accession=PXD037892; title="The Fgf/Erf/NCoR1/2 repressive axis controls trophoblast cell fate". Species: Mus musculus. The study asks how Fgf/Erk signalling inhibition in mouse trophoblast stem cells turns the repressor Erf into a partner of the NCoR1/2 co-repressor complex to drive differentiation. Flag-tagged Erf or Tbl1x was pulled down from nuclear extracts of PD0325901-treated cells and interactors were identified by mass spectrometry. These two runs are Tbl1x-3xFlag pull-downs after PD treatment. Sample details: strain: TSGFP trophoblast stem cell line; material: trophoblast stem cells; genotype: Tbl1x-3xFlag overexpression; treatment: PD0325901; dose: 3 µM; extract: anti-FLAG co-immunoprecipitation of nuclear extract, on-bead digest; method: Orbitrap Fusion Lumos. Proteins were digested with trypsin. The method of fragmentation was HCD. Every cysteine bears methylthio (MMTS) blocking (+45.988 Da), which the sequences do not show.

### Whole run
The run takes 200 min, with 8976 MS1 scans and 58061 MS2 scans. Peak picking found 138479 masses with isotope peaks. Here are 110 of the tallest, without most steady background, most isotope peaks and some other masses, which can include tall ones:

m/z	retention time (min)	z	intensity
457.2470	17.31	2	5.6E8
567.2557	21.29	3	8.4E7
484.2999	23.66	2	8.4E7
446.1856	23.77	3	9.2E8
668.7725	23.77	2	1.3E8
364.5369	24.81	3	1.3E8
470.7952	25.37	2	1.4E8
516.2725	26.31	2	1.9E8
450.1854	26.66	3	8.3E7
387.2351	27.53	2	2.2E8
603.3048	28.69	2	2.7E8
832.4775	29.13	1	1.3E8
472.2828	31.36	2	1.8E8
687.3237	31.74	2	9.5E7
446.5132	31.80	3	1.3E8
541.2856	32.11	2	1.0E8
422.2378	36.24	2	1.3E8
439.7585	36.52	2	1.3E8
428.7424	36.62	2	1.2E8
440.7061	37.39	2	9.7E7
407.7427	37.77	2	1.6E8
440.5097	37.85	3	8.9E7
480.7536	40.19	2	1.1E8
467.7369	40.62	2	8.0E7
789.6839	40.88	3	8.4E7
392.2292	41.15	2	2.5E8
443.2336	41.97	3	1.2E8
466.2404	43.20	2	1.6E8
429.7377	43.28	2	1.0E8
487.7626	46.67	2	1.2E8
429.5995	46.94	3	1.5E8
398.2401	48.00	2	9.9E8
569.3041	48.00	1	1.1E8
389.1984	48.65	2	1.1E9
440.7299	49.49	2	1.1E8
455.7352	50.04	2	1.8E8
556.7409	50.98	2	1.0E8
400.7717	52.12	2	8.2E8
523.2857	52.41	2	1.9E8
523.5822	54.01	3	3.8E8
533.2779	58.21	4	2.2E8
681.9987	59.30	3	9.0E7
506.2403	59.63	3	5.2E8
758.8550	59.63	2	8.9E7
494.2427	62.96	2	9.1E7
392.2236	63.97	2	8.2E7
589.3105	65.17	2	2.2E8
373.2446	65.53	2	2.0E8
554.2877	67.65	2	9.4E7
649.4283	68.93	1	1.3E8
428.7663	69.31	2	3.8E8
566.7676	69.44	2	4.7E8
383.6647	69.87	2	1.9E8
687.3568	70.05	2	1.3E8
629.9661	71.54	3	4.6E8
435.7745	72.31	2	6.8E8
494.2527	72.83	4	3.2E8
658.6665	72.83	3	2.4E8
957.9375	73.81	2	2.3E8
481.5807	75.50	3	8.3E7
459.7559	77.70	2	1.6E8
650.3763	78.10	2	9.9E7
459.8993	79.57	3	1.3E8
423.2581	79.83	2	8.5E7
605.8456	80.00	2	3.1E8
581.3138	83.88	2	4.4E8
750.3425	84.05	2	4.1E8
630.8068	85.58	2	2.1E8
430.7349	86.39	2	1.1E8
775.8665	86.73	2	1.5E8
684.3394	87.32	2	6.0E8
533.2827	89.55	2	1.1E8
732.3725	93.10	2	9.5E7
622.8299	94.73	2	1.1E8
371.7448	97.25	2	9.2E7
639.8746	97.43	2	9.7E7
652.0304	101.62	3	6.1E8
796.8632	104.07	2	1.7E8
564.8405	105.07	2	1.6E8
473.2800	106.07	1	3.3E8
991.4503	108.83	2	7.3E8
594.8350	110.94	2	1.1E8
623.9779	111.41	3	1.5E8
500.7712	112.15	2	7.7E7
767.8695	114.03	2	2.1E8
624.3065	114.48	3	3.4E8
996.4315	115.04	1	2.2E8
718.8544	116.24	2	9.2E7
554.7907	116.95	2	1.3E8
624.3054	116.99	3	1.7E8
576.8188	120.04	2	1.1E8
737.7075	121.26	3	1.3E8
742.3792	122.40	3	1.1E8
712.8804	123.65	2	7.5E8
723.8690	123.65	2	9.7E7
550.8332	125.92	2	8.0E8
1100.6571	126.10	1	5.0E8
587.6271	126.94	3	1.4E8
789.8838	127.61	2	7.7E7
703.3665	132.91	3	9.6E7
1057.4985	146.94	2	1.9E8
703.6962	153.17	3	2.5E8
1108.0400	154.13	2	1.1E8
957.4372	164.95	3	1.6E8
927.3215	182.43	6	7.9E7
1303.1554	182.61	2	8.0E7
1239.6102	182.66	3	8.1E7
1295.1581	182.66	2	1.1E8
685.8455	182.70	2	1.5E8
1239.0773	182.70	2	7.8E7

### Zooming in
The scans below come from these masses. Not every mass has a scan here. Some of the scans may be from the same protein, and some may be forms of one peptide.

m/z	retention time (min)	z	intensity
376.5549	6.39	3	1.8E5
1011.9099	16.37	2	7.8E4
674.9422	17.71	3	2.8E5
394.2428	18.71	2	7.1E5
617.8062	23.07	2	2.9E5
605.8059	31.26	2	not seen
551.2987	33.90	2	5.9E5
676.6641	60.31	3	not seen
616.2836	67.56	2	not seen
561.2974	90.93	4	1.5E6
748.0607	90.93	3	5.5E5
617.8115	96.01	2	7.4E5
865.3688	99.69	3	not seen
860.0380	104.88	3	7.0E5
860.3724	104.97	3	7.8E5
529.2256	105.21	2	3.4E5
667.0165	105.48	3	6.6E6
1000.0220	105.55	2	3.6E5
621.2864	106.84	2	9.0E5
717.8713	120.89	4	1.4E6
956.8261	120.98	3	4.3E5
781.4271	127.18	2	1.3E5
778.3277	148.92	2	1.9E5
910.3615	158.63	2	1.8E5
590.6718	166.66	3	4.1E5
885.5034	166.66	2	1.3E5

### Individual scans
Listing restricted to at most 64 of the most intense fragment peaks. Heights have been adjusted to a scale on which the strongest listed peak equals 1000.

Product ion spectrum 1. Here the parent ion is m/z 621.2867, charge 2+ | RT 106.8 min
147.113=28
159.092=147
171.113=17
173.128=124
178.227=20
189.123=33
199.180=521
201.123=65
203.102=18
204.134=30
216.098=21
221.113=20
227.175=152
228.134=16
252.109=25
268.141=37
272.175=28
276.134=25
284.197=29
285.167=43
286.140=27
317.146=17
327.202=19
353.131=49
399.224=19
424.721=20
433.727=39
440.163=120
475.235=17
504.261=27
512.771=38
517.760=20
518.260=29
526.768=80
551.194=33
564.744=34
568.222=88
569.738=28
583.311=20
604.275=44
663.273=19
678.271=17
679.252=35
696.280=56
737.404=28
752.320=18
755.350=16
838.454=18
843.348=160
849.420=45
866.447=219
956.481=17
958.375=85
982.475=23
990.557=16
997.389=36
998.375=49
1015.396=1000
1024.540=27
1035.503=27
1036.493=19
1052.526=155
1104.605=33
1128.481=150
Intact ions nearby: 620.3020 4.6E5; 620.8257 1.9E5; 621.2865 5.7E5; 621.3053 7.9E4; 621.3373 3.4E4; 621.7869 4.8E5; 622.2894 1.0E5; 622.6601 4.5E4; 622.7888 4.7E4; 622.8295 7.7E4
Fragment annotation:
147.113 y1
204.134 y2
353.131 y3
440.163 y4
568.222 y5
696.280 y6
843.348 y7
958.375 y8
1015.396 y9
1128.481 y10
564.744 y10(2+)
227.175 b2
284.197 b3
399.224 b4
551.194 y5-17
678.271 y6-18
679.252 y6-17
997.389 y9-18
998.375 y9-17
199.180 a2
171.113 internal-LG
216.098 internal-QS
276.134 internal-FQ
286.140 internal-LGD
What it could be:
* LLGDFQQSCGK (confidence 0.99)
Source protein: Guanine nucleotide-binding protein-like 3 (Gnl3, Q8CI11)

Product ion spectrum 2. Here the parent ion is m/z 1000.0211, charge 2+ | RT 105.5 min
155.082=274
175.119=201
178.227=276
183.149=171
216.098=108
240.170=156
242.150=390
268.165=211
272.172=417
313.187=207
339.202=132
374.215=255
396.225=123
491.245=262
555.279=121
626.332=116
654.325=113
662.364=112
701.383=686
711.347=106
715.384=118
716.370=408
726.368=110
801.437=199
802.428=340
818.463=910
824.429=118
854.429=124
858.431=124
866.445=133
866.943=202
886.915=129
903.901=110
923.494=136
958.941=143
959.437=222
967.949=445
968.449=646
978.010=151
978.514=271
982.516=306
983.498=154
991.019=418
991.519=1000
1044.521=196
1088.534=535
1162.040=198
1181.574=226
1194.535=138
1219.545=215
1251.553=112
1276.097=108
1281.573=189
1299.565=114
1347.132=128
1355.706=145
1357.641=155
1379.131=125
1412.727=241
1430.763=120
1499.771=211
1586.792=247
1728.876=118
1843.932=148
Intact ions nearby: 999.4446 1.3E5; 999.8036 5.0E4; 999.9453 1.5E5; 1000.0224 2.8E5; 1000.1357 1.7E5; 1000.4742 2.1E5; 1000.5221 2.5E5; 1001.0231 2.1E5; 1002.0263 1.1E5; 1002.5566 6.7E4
Fragment annotation:
175.119 y1
272.172 y2
818.463 y6
715.384 y12(2+)
866.445 y15(2+)
155.082 b2
268.165 b3
396.225 b4
1181.574 b12
801.437 y6-17
1044.521 y8-17
1355.706 y11-17
1412.727 y12-17
1499.771 y13-17
1586.792 y14-17
240.170 a3
991.019 precursor-18(2+)
991.519 precursor-17(2+)
339.202 internal-PIQ
555.279 internal-PTIQD
866.943 y15(2+) M+1
What it could be:
* GPIQSSGPTIQDYLNRPR (confidence 0.90)
Source protein: Protein FAM133B (Fam133b, Q9CVI2)

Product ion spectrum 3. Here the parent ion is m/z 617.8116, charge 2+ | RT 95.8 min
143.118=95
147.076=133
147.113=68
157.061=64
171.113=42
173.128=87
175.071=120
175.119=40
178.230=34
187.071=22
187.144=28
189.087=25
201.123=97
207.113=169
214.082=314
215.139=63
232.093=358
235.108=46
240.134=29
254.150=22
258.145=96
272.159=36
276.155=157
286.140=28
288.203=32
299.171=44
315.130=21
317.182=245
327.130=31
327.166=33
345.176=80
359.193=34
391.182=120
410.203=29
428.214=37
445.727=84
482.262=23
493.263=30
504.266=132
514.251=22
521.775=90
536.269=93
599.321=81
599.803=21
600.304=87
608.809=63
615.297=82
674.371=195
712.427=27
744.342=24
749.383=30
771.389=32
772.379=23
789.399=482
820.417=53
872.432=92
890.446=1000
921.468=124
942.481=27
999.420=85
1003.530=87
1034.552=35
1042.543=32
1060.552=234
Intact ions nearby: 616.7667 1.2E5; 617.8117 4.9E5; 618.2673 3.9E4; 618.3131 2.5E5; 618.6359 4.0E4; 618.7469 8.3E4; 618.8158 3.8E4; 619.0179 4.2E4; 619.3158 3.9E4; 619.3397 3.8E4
Fragment annotation:
147.113 y1
276.155 y2
391.182 y3
504.266 y4
674.371 y6
789.399 y7
890.446 y8
445.727 y8(2+)
1003.530 y9
1060.552 y10
175.071 b2
232.093 b3
345.176 b4
258.145 y2-18
771.389 y7-18
772.379 y7-17
872.432 y8-18
493.263 y9-18(2+)
1042.543 y10-18
521.775 y10-18(2+)
157.061 b2-18
214.082 b3-18
327.166 b4-18
428.214 b5-18
147.076 a2
317.182 a4
608.809 precursor-18(2+)
143.118 internal-GL-28
171.113 internal-GL
187.144 internal-LT-28
215.139 internal-LT
254.150 internal-GLT-18
272.159 internal-GLT
286.140 internal-N(deam)GI
359.193 internal-SGLT
What it could be:
* SSGLTN(deam)GILDEK (confidence 0.99)
Source protein: Guanine nucleotide-binding protein-like 3 (Gnl3, Q8CI11)

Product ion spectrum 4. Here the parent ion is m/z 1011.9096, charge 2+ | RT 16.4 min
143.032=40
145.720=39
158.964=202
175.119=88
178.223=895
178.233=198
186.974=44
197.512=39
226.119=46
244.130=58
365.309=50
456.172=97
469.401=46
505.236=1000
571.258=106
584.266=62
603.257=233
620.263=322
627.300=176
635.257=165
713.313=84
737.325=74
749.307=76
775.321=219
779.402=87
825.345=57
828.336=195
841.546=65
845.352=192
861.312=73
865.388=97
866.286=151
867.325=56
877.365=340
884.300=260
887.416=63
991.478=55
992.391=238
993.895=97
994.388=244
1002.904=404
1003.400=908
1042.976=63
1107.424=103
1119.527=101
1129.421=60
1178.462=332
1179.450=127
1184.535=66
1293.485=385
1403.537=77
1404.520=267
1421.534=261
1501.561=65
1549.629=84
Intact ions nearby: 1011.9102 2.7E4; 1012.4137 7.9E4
Fragment annotation:
175.119 y1
505.236 y5
620.263 y6
749.307 y7
877.365 y8
992.391 y9
1107.424 y10
1178.462 y11
1293.485 y12
1421.534 y13
1549.629 y14
775.321 y14(2+)
845.352 b7
1403.537 b12
1404.520 y13-17
456.172 b4-18
584.266 b5-18
713.313 b6-17
828.336 b7-17
1129.421 b10-17
1501.561 b13-17
1002.904 precursor-18(2+)
1003.400 precursor-17(2+)
244.130 internal-DK
What it could be:
* QTEDKQDADDQEN(deam)GSGER (confidence 0.99)
Source protein: Guanine nucleotide-binding protein-like 3 (Gnl3, Q8CI11)

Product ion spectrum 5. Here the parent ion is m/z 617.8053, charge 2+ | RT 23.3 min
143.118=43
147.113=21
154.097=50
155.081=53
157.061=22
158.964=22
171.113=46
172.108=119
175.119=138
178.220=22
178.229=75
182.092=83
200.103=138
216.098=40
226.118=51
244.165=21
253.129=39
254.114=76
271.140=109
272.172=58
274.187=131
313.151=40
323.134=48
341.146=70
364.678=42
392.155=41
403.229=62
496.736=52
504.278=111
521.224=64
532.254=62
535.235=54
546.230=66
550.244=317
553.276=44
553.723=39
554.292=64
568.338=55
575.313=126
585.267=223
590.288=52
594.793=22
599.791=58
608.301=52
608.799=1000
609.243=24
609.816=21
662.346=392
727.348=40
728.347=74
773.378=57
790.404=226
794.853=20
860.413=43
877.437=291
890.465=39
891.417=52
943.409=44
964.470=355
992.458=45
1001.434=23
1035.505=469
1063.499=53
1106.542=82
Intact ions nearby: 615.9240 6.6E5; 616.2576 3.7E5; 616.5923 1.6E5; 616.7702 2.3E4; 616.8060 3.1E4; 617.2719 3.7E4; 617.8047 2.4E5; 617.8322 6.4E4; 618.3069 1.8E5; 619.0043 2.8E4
Fragment annotation:
175.119 y1
274.187 y2
403.229 y3
504.278 y4
575.313 y5
662.346 y6
790.404 y7
877.437 y8
964.470 y9
1035.505 y10
1106.542 y11
200.103 b2
271.140 b3
773.378 y7-17
860.413 y8-17
182.092 b2-18
253.129 b3-18
254.114 b3-17
341.146 b4-17
943.409 b10-18
172.108 a2
608.799 precursor-18(2+)
216.098 internal-SQ
What it could be:
* QAASSQSATEVR (confidence 0.99)
Source protein: Testis-expressed protein 9 (Tex9, Q9D845)

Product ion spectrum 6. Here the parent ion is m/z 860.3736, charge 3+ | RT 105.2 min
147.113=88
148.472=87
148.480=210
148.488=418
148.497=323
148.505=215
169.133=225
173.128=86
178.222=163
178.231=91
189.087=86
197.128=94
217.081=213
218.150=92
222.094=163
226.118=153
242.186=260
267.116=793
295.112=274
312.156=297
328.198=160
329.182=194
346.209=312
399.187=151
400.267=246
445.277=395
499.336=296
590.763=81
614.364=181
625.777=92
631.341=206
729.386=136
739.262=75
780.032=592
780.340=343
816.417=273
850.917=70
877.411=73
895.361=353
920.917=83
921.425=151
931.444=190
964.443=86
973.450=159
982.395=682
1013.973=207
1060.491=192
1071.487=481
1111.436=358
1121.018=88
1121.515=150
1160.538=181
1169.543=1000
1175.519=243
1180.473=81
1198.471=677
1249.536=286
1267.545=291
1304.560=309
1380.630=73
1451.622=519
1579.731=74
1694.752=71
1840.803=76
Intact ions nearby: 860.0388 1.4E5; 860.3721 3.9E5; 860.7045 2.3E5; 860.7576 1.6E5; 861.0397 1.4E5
Fragment annotation:
147.113 y1
218.150 y2
346.209 y3
445.277 y4
631.341 y6
780.340 y7
895.361 y8
982.395 y9
1111.436 y10
1198.471 y11
295.112 b2
877.411 b7
964.443 b8
590.763 b10(2+)
1267.545 b11
1380.630 b12
328.198 y3-18
329.182 y3-17
1249.536 b11-18
267.116 a2
What it could be:
* MYEDKPLSSESLSESDCGEVQAK isolated at M+1 (confidence 0.99)
Source protein: Protein FAM133B (Fam133b, Q9CVI2)

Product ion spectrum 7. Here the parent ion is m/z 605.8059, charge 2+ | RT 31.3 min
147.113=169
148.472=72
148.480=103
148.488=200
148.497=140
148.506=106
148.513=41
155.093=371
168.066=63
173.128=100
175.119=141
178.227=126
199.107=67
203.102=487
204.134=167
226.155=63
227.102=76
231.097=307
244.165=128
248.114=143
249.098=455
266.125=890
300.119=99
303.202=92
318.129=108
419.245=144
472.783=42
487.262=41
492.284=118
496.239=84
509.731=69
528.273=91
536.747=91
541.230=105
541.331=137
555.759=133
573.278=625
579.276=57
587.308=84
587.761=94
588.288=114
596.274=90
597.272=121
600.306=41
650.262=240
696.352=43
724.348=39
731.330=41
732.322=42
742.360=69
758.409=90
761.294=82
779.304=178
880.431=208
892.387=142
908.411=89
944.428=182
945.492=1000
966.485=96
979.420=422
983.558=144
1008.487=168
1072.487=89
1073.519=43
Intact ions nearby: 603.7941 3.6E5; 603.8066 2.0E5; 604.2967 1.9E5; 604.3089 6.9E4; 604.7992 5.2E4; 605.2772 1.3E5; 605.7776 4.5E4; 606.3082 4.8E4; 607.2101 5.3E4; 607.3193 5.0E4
Fragment annotation:
147.113 y1
204.134 y2
303.202 y3
945.492 y9
266.125 b2
908.411 b8
528.273 y10-18(2+)
248.114 b2-18
249.098 b2-17
What it could be:
* HQPESESLVGK (confidence 0.90)
Source protein: Probable JmjC domain-containing histone demethylation protein 2C (Jmjd1c, Q69ZK6)

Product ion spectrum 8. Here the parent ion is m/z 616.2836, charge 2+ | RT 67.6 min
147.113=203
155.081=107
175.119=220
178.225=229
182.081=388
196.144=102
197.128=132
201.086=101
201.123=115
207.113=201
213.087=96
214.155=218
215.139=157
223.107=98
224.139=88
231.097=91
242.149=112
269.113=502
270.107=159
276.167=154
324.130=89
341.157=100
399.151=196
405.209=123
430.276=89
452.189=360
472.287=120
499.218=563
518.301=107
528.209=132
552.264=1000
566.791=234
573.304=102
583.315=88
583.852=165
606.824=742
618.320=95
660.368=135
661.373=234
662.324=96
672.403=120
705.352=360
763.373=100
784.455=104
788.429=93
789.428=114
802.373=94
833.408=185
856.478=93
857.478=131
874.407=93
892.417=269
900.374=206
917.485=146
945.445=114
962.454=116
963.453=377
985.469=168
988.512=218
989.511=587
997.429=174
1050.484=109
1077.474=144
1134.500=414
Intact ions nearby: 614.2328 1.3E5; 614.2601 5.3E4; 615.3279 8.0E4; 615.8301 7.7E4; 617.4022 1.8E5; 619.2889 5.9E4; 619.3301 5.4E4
Fragment annotation:
175.119 y1
276.167 y2
405.209 y3
618.320 y5
705.352 y6
833.408 y7
962.454 y8
1077.474 y9
1134.500 y10
155.081 b2
270.107 b3
399.151 b4
What it could be:
* PGDEQSNVETR (confidence 0.99)
Source protein: Guanine nucleotide-binding protein-like 3 (Gnl3, Q8CI11)

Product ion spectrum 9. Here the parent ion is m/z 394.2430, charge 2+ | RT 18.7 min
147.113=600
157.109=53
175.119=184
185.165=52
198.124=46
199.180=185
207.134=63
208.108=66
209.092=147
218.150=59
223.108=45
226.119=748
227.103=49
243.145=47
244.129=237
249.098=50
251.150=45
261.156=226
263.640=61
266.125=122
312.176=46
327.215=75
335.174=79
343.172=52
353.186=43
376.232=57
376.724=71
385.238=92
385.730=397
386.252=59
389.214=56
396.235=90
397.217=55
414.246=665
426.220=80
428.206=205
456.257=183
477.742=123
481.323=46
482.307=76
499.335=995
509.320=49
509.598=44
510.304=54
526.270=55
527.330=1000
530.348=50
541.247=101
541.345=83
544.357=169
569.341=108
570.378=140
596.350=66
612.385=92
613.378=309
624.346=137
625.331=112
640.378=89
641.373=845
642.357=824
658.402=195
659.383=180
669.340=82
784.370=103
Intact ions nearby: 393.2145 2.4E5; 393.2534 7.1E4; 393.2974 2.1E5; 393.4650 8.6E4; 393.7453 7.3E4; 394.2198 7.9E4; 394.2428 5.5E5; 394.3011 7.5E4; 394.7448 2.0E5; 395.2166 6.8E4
Fragment annotation:
147.113 y1
261.156 y2
327.215 b3
414.246 b4
527.330 b5
641.373 b6
243.145 y2-18
244.129 y2-17
396.235 b4-18
397.217 b4-17
509.320 b5-18
510.304 b5-17
624.346 b6-17
386.252 a4
499.335 a5
613.378 a6
385.238 precursor-18(2+)
385.730 precursor-17(2+)
What it could be:
* RLGSLNK (confidence 0.98)
Source protein: Probable ATP-dependent RNA helicase DDX47 (Ddx47, Q9CWX9)
Probable second peptide in the scan: IIVADKDNHR (3+, m/z 394.22): y1 175.119, y2 312.176, y3 426.220, y4 541.247, y5 669.340, y6 784.370

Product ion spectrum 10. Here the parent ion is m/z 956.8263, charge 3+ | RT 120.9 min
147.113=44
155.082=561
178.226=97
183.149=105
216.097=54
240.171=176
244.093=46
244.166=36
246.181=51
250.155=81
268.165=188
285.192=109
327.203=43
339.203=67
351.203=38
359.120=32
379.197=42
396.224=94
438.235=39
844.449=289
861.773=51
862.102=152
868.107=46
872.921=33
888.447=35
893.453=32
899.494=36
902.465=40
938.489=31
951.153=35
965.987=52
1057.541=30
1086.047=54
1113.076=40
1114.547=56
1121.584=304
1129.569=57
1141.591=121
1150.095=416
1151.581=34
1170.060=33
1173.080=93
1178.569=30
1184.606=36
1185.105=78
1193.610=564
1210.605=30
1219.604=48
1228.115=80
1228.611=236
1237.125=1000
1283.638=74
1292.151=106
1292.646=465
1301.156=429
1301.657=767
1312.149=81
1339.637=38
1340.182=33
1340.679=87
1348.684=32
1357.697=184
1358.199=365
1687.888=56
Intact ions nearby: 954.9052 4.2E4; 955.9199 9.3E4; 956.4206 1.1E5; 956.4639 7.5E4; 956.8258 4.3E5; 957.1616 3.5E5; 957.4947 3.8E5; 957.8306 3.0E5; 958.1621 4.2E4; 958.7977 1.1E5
Against scan 2, the neutral mass is about 869.43 Da heavier. Recurring here: that scan's b2, b3 and b4. Moved by the same mass, divided by the ion's charge: that scan's y2 to 1141.591 (y9 here), y6 to 1687.888 (y13 here), y12(2+) to 1150.095 (y19(2+) here), y15(2+) to 1301.156 (y22(2+) here).
Fragment annotation:
147.113 y1
246.181 y2
888.447 y7
1141.591 y9
1687.888 y13
844.449 y13(2+)
965.987 y15(2+)
1121.584 y18(2+)
1150.095 y19(2+)
1193.610 y20(2+)
1237.125 y21(2+)
1301.156 y22(2+)
1357.697 y23(2+)
155.082 b2
268.165 b3
396.224 b4
938.489 b10
1312.149 b23(2+)
893.453 y14-17(2+)
1113.076 y18-17(2+)
1184.606 y20-18(2+)
1185.105 y20-17(2+)
1228.115 y21-18(2+)
1228.611 y21-17(2+)
1292.151 y22-18(2+)
1292.646 y22-17(2+)
1348.684 y23-18(2+)
250.155 b3-18
379.197 b4-17
240.171 a3
951.153 precursor-17(3+)
216.097 internal-QS
244.093 internal-QD
339.203 internal-PIQ
1301.657 y22(2+) M+1
1358.199 y23(2+) M+1
What it could be:
* GPIQSSGPTIQDYLNRPRPTWEEVK (confidence 0.99)
Source protein: Protein FAM133B (Fam133b, Q9CVI2)

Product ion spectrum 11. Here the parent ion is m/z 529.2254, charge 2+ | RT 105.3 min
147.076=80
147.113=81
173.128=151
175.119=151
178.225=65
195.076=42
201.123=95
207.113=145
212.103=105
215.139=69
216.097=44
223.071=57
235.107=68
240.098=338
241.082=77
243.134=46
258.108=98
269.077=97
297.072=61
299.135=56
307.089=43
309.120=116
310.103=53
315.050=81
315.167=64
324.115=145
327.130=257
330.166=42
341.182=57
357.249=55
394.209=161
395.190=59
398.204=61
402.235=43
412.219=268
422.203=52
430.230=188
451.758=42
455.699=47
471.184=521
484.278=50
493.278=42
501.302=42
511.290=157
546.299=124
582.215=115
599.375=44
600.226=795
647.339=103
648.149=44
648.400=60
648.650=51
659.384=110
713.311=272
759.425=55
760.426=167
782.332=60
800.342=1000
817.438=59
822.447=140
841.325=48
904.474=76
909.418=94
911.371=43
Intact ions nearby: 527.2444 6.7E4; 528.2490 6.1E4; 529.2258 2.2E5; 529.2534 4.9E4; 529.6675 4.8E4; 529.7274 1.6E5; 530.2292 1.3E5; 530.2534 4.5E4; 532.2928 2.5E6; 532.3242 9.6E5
Fragment annotation:
175.119 y1
324.115 y2
471.184 y3
600.226 y4
713.311 y5
800.342 y6
258.108 b2
307.089 y2-17
582.215 y4-18
782.332 y6-18
911.371 y7-17
455.699 y7-18(2+)
240.098 b2-18
241.082 b2-17
327.130 b3-18
173.128 internal-SL-28
201.123 internal-SL
215.139 internal-LE-28
216.097 internal-QS
243.134 internal-LE
269.077 internal-FC-28
297.072 internal-FC
330.166 internal-SLE
What it could be:
* EQSLEFCR (confidence 0.99)
Source protein: CD5 antigen-like (Cd5l, Q9QWK4)

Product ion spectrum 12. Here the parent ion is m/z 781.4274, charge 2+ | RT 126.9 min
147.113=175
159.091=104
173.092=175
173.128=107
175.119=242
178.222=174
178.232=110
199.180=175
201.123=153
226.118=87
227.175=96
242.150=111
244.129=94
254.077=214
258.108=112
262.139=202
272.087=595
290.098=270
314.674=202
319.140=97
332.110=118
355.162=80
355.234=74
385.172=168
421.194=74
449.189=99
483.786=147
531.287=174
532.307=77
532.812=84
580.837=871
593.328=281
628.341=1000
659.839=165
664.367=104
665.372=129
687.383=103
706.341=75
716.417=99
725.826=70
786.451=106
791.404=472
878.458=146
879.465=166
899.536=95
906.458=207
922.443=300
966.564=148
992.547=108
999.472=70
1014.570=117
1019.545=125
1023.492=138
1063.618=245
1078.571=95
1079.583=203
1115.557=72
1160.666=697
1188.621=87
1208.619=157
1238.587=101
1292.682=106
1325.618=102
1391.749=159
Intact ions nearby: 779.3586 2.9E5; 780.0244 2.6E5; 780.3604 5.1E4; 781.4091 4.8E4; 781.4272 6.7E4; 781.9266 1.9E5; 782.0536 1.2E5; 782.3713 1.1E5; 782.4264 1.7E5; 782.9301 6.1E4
Fragment annotation:
147.113 y1
593.328 y5
664.367 y6
878.458 y8
1078.571 y10
227.175 b2
355.234 b3
199.180 a2
What it could be:
* ILQESIDVAPFTTK (confidence 0.90)
Source protein: Probable JmjC domain-containing histone demethylation protein 2C (Jmjd1c, Q69ZK6)
Probable second peptide in the scan: DSSLPPHILEVIDK (2+, m/z 781.93): y2 262.139, b3 290.098, y6 716.417, y8 966.564, y9 1063.618, y10 1160.666, b11 1188.621

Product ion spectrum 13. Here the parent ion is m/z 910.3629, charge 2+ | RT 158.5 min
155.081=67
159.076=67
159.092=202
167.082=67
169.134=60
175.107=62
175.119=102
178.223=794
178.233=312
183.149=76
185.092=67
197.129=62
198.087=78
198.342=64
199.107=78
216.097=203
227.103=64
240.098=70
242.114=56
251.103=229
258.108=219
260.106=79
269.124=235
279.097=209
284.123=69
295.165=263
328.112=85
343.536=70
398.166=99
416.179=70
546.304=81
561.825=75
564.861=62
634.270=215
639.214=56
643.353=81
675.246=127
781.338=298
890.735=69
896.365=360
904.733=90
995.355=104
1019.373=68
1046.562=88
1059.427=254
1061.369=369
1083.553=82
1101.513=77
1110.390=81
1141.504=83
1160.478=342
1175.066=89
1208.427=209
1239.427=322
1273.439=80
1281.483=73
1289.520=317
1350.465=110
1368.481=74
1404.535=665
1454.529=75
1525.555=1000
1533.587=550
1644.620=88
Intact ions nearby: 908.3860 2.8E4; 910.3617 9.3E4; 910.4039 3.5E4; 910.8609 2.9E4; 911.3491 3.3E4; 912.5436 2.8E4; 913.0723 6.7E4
Fragment annotation:
295.165 y2
634.270 y5
781.338 y6
896.365 y7
1059.427 y8
1160.478 y9
1289.520 y10
1404.535 y11
1533.587 y12
159.076 b2
416.179 b4
1525.555 b13
1644.620 y13-17
269.124 b3-18
398.166 b4-18
198.087 internal-SQ-18
216.097 internal-SQ
240.098 internal-QE-18
251.103 internal-YD-28
258.108 internal-QE
279.097 internal-YD
What it could be:
* ASQEDETYDFTTDYI with a sodium ion in place of a proton (+21.982 Da); the site is not settled (confidence 0.90)
Source protein: Guanine nucleotide-binding protein-like 3 (Gnl3, Q8CI11)

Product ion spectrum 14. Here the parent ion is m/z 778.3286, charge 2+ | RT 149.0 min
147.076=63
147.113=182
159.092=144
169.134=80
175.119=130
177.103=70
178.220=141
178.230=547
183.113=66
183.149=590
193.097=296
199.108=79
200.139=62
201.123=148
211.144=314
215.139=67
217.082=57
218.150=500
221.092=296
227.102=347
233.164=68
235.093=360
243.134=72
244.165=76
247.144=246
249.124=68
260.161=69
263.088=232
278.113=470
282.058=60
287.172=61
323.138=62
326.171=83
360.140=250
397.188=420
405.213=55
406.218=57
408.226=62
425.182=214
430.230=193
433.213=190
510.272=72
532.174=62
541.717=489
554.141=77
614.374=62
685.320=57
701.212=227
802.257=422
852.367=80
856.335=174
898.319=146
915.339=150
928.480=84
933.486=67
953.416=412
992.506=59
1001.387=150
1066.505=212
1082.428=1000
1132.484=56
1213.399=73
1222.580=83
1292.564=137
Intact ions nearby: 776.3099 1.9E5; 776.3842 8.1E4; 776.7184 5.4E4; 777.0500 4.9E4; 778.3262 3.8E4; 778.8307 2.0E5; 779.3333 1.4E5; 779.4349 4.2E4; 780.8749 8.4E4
Fragment annotation:
147.113 y1
430.230 y4
856.335 y7
1082.428 y9
541.717 y9(2+)
1292.564 y11
263.088 b2
360.140 b3
235.093 a2
What it could be:
* CLPLPEYCNPEGK isolated at M+1 (confidence 0.99)
Source protein: Probable JmjC domain-containing histone demethylation protein 2C (Jmjd1c, Q69ZK6)

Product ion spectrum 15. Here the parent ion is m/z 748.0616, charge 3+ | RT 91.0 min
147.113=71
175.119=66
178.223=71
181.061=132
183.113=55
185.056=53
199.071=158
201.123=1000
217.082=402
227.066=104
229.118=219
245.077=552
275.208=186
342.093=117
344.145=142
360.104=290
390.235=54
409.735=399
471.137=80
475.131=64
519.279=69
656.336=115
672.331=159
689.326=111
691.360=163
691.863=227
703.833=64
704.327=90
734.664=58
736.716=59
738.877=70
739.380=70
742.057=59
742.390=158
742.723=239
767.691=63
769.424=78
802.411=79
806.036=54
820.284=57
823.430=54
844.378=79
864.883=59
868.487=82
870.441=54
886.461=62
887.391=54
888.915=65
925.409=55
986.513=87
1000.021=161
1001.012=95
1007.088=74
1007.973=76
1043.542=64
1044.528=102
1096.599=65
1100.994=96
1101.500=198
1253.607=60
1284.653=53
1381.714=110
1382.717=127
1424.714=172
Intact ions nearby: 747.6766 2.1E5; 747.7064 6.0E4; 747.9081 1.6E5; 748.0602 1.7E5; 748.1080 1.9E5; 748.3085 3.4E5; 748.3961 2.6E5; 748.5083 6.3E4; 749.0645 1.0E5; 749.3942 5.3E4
Fragment annotation:
175.119 y1
409.735 y6(2+)
802.411 y14(2+)
1000.021 y18(2+)
870.441 b9
1424.714 b14
1043.542 y8-18
1044.528 y8-17
742.057 precursor-18(3+)
742.390 precursor-17(3+)
742.723 precursor-17(3+) M+1
What it could be:
* SRGPIQSSGPTIQDYLNRPR (confidence 0.85)
* none of these (confidence 0.15)
Source protein: Protein FAM133B (Fam133b, Q9CVI2)

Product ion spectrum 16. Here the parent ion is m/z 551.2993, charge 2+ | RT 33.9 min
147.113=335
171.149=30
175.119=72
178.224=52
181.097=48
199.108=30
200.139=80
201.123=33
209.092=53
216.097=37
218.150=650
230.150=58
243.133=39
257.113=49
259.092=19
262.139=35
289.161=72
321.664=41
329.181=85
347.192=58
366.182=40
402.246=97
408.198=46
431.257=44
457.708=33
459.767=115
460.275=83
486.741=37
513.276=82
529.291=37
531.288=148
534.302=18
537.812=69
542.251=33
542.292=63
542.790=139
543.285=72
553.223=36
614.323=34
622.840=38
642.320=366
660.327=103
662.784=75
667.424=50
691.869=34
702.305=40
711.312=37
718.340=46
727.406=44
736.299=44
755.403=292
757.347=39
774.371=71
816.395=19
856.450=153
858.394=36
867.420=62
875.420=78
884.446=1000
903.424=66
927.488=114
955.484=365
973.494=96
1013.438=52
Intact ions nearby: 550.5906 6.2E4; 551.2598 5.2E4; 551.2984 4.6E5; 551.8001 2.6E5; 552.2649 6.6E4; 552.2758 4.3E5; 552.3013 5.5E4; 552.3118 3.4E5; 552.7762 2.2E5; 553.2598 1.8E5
Fragment annotation:
147.113 y1
218.150 y2
347.192 y3
460.275 y4
513.276 b4
642.320 b5
321.664 b5(2+)
755.403 b6
884.446 b7
955.484 b8
200.139 y2-18
201.123 y2-17
329.181 y3-18
867.420 b7-17
614.323 a5
727.406 a6
856.450 a7
927.488 a8
542.292 precursor-18(2+)
542.790 precursor-17(2+)
243.133 internal-EL
259.092 internal-EE
What it could be:
* RLNEELEAK (confidence 0.95)
Source protein: Testis-expressed protein 9 (Tex9, Q9D845)

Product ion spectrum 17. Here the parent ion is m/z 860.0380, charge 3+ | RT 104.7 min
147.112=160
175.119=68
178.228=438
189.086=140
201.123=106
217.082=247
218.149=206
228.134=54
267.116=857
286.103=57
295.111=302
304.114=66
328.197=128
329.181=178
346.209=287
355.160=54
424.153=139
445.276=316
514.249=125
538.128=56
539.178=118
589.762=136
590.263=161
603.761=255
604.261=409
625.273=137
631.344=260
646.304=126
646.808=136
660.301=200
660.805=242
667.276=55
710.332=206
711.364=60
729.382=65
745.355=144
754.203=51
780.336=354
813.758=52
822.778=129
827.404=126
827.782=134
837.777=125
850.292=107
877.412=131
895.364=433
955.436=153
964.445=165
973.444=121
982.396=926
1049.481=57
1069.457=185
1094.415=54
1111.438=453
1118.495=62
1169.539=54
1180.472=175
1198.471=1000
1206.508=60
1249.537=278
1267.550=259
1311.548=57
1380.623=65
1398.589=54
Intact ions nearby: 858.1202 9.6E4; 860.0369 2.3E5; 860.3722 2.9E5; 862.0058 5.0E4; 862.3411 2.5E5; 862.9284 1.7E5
Fragment annotation:
147.112 y1
218.149 y2
346.209 y3
445.276 y4
631.344 y6
780.336 y7
895.364 y8
982.396 y9
1111.438 y10
1198.471 y11
1311.548 y12
1398.589 y13
295.111 b2
424.153 b3
539.178 b4
667.276 b5
877.412 b7
964.445 b8
1267.550 b11
1380.623 b12
201.123 y2-17
328.197 y3-18
329.181 y3-17
1094.415 y10-17
1069.457 y20-17(2+)
1249.537 b11-18
625.273 b11-18(2+)
267.116 a2
189.086 internal-SE-28
217.082 internal-SE
228.134 internal-VQ
286.103 internal-SSE-18
304.114 internal-SSE
514.249 internal-PLSSE
What it could be:
* MYEDKPLSSESLSESDCGEVQAK (confidence 0.99)
Source protein: Protein FAM133B (Fam133b, Q9CVI2)

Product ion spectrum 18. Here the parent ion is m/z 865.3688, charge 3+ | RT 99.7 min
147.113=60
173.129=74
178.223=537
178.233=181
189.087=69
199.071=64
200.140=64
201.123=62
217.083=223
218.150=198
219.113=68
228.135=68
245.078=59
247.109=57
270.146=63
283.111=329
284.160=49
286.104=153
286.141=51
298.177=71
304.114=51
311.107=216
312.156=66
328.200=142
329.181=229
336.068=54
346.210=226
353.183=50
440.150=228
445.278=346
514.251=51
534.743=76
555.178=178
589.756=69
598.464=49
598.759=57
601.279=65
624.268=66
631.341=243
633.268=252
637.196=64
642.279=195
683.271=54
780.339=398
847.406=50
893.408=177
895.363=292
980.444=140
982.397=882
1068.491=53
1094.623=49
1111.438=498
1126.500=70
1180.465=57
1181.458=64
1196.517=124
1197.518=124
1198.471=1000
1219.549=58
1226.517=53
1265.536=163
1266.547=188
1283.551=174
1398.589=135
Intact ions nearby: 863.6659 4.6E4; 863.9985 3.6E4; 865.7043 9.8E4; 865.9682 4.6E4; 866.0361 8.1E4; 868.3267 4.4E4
Compared with scan 17, the neutral mass is about 15.99 Da heavier. Recurring here: scan 17's y4, y6, y7, y8, y9, y10, y11 and y13. Moved by the same mass: that scan's b2 to 311.107, b3 to 440.150, b4 to 555.178, b5 to 683.271, b7 to 893.408.
Fragment annotation:
147.113 y1
218.150 y2
346.210 y3
445.278 y4
631.341 y6
780.339 y7
895.363 y8
982.397 y9
1111.438 y10
1198.471 y11
1398.589 y13
311.107 b2
440.150 b3
555.178 b4
683.271 b5
893.408 b7
980.444 b8
1196.517 b10
598.759 b10(2+)
1283.551 b11
642.279 b11(2+)
200.140 y2-18
201.123 y2-17
328.200 y3-18
329.181 y3-17
1180.465 y11-18
1181.458 y11-17
247.109 b2-64
589.756 b10-18(2+)
1219.549 b11-64
1265.536 b11-18
633.268 b11-18(2+)
283.111 a2
189.087 internal-SE-28
199.071 internal-SE-18
217.083 internal-SE
228.135 internal-VQ
245.078 internal-ED
286.104 internal-SSE-18
286.141 internal-GEV
298.177 internal-PLS
304.114 internal-SSE
336.068 internal-CGE
514.251 internal-PLSSE
1197.518 b10 M+1
1266.547 b11-18 M+1
What it could be:
* M(ox)YEDKPLSSESLSESDCGEVQAK (confidence 0.99)
Source protein: Protein FAM133B (Fam133b, Q9CVI2)

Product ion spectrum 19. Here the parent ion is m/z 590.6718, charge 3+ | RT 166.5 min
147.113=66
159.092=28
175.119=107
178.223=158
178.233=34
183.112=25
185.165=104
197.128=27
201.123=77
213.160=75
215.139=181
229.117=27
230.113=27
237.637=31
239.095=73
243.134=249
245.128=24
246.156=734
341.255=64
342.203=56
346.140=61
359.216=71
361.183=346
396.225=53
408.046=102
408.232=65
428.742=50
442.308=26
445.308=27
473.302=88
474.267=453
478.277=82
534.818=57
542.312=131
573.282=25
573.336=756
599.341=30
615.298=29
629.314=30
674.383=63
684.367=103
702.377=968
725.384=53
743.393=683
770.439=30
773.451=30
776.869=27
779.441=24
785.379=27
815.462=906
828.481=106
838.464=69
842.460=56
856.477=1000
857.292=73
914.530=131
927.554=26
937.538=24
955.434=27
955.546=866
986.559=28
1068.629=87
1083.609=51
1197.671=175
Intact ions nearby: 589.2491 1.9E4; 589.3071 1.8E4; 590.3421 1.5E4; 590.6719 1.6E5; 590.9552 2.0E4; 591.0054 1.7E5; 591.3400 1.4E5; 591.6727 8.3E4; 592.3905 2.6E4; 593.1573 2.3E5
Fragment annotation:
175.119 y1
246.156 y2
361.183 y3
474.267 y4
237.637 y4(2+)
573.336 y5
702.377 y6
815.462 y7
408.232 y7(2+)
914.530 y8
341.255 b3
743.393 b7
856.477 b8
428.742 b8(2+)
955.546 b9
478.277 b9(2+)
1068.629 b10
534.818 b10(2+)
1197.671 b11
599.341 b11(2+)
684.367 y6-18
725.384 b7-18
838.464 b8-18
937.538 b9-18
828.481 a8
927.554 a9
185.165 internal-VI-28
201.123 internal-DI-28
213.160 internal-VI
215.139 internal-IE-28
229.117 internal-DI
243.134 internal-IE
342.203 internal-VIE
What it could be:
* KVIEASDIVLEVLDAR (confidence 0.99)
Source protein: Guanine nucleotide-binding protein-like 3 (Gnl3, Q8CI11)

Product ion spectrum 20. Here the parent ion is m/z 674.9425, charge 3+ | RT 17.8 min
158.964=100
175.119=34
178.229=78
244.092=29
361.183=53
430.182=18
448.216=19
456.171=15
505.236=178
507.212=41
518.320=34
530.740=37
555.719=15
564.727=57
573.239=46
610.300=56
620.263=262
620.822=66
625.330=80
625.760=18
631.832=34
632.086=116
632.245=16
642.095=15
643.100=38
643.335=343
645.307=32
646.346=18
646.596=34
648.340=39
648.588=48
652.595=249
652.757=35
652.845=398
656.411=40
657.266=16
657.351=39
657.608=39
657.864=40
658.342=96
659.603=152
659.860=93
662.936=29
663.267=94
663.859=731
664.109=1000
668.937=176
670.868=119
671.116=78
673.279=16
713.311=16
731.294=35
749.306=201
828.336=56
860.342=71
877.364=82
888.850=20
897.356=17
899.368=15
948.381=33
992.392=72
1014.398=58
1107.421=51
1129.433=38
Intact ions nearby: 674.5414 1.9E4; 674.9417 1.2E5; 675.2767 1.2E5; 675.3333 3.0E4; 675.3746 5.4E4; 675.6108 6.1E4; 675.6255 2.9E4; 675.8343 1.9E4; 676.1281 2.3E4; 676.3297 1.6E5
The same neutral mass as scan 4, in a different charge state. The peaks in common include that scan's y1, y5, y6, y7, y8, y9 and y10.
Fragment annotation:
175.119 y1
361.183 y3
448.216 y4
505.236 y5
620.263 y6
749.306 y7
877.364 y8
992.392 y9
1107.421 y10
897.356 y16(2+)
731.294 y7-18
430.182 y8-18(2+)
888.850 y16-17(2+)
456.171 b4-18
713.311 b6-17
828.336 b7-17
899.368 b8-17
1014.398 b9-17
507.212 b9-18(2+)
1129.433 b10-17
564.727 b10-18(2+)
668.937 precursor-18(3+)
What it could be:
* QTEDKQDADDQEN(deam)GSGER (confidence 0.99)
Source protein: Guanine nucleotide-binding protein-like 3 (Gnl3, Q8CI11)

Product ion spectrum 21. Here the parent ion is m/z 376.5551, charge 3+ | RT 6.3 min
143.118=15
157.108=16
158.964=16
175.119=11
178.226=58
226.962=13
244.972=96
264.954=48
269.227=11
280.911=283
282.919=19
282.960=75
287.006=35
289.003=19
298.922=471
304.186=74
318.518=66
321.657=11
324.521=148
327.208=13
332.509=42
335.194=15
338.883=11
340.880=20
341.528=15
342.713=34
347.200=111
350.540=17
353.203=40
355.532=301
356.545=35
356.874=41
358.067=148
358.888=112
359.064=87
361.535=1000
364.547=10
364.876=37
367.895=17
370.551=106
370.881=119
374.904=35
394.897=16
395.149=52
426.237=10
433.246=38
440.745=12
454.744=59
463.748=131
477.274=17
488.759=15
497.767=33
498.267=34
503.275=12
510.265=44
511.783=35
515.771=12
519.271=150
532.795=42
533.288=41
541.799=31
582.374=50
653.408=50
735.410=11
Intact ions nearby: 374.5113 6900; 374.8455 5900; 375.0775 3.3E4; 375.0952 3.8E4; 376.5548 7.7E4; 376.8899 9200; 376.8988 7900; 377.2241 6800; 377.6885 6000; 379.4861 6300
Fragment annotation: -
What it could be: none found

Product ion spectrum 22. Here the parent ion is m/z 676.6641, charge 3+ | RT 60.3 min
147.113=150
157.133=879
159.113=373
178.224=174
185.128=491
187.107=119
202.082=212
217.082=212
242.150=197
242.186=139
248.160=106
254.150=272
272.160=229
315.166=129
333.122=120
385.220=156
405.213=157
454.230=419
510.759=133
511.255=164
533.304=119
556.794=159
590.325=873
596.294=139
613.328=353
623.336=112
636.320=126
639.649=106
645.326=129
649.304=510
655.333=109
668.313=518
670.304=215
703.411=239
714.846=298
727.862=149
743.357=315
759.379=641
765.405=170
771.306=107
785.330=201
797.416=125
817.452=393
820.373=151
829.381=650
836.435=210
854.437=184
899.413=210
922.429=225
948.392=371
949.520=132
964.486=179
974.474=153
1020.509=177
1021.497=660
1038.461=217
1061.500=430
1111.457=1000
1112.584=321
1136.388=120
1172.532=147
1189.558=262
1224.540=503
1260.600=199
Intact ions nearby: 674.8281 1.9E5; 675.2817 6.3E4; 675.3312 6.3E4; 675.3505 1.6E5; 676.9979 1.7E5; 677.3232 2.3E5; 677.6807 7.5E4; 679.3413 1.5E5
Fragment annotation:
147.113 y1
248.160 y2
385.220 y3
759.379 y6
974.474 y8
1061.500 y9
1189.558 y10
1260.600 y11
714.846 y13(2+)
743.357 y14(2+)
829.381 y16(2+)
922.429 y18(2+)
185.128 b2
272.160 b3
1172.532 y10-17
820.373 y16-18(2+)
254.150 b3-18
157.133 a2
What it could be:
* AISVGN(deam)GPAAQSSQPNYHTK (confidence 0.98)
Source protein: Probable JmjC domain-containing histone demethylation protein 2C (Jmjd1c, Q69ZK6)

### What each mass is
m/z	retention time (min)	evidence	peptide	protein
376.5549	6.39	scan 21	not assigned	-
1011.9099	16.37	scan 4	QTEDKQDADDQEN(deam)GSGER	Gnl3
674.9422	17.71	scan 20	QTEDKQDADDQEN(deam)GSGER	Gnl3
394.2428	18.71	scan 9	RLGSLNK	Ddx47
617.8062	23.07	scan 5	QAASSQSATEVR	Tex9
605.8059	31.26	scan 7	HQPESESLVGK	Jmjd1c
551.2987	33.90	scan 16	RLNEELEAK	Tex9
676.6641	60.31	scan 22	AISVGN(deam)GPAAQSSQPNYHTK	Jmjd1c
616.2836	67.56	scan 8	PGDEQSNVETR	Gnl3
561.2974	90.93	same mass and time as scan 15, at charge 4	SRGPIQSSGPTIQDYLNRPR	Fam133b
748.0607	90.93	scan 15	SRGPIQSSGPTIQDYLNRPR	Fam133b
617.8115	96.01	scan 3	SSGLTN(deam)GILDEK	Gnl3
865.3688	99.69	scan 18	M(ox)YEDKPLSSESLSESDCGEVQAK	Fam133b
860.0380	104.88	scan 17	MYEDKPLSSESLSESDCGEVQAK	Fam133b
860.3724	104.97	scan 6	MYEDKPLSSESLSESDCGEVQAK isolated at M+1	Fam133b
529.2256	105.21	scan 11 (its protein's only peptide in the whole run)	EQSLEFCR	Cd5l (rests on one peptide)
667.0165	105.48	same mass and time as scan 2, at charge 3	GPIQSSGPTIQDYLNRPR	Fam133b
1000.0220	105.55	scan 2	GPIQSSGPTIQDYLNRPR	Fam133b
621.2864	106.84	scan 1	LLGDFQQSCGK	Gnl3
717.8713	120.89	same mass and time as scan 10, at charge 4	GPIQSSGPTIQDYLNRPRPTWEEVK	Fam133b
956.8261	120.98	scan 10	GPIQSSGPTIQDYLNRPRPTWEEVK	Fam133b
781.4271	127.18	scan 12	ILQESIDVAPFTTK	Jmjd1c
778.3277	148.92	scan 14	CLPLPEYCNPEGK isolated at M+1	Jmjd1c
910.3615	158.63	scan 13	ASQEDETYDFTTDYI, carrying a sodium ion in place of a proton (+21.982 Da) at an undetermined site	Gnl3
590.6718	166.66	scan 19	KVIEASDIVLEVLDAR	Gnl3
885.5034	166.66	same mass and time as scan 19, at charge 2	KVIEASDIVLEVLDAR	Gnl3

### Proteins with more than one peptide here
- Scans 1, 3, 4, 8, 13, 19 and 20: 6 peptides of Guanine nucleotide-binding protein-like 3 (Gnl3, Q8CI11). These scans cover residues 96-106, 134-149, 238-248, 451-462, 471-488 and 524-538 of its 538 residues.
- Scans 2, 6, 10, 15, 17 and 18: 4 peptides of Protein FAM133B (Fam133b, Q9CVI2). These scans cover residues 19-45 and 183-205 of its 245 residues.
- Scans 5 and 16: 2 peptides of Testis-expressed protein 9 (Tex9, Q9D845). These scans cover residues 37-45 and 283-294 of its 387 residues.
- Scans 7, 12, 14 and 22: 4 peptides of Probable JmjC domain-containing histone demethylation protein 2C (Jmjd1c, Q69ZK6). These scans cover residues 838-851, 963-973, 1341-1360 and 2094-2106 of its 2350 residues.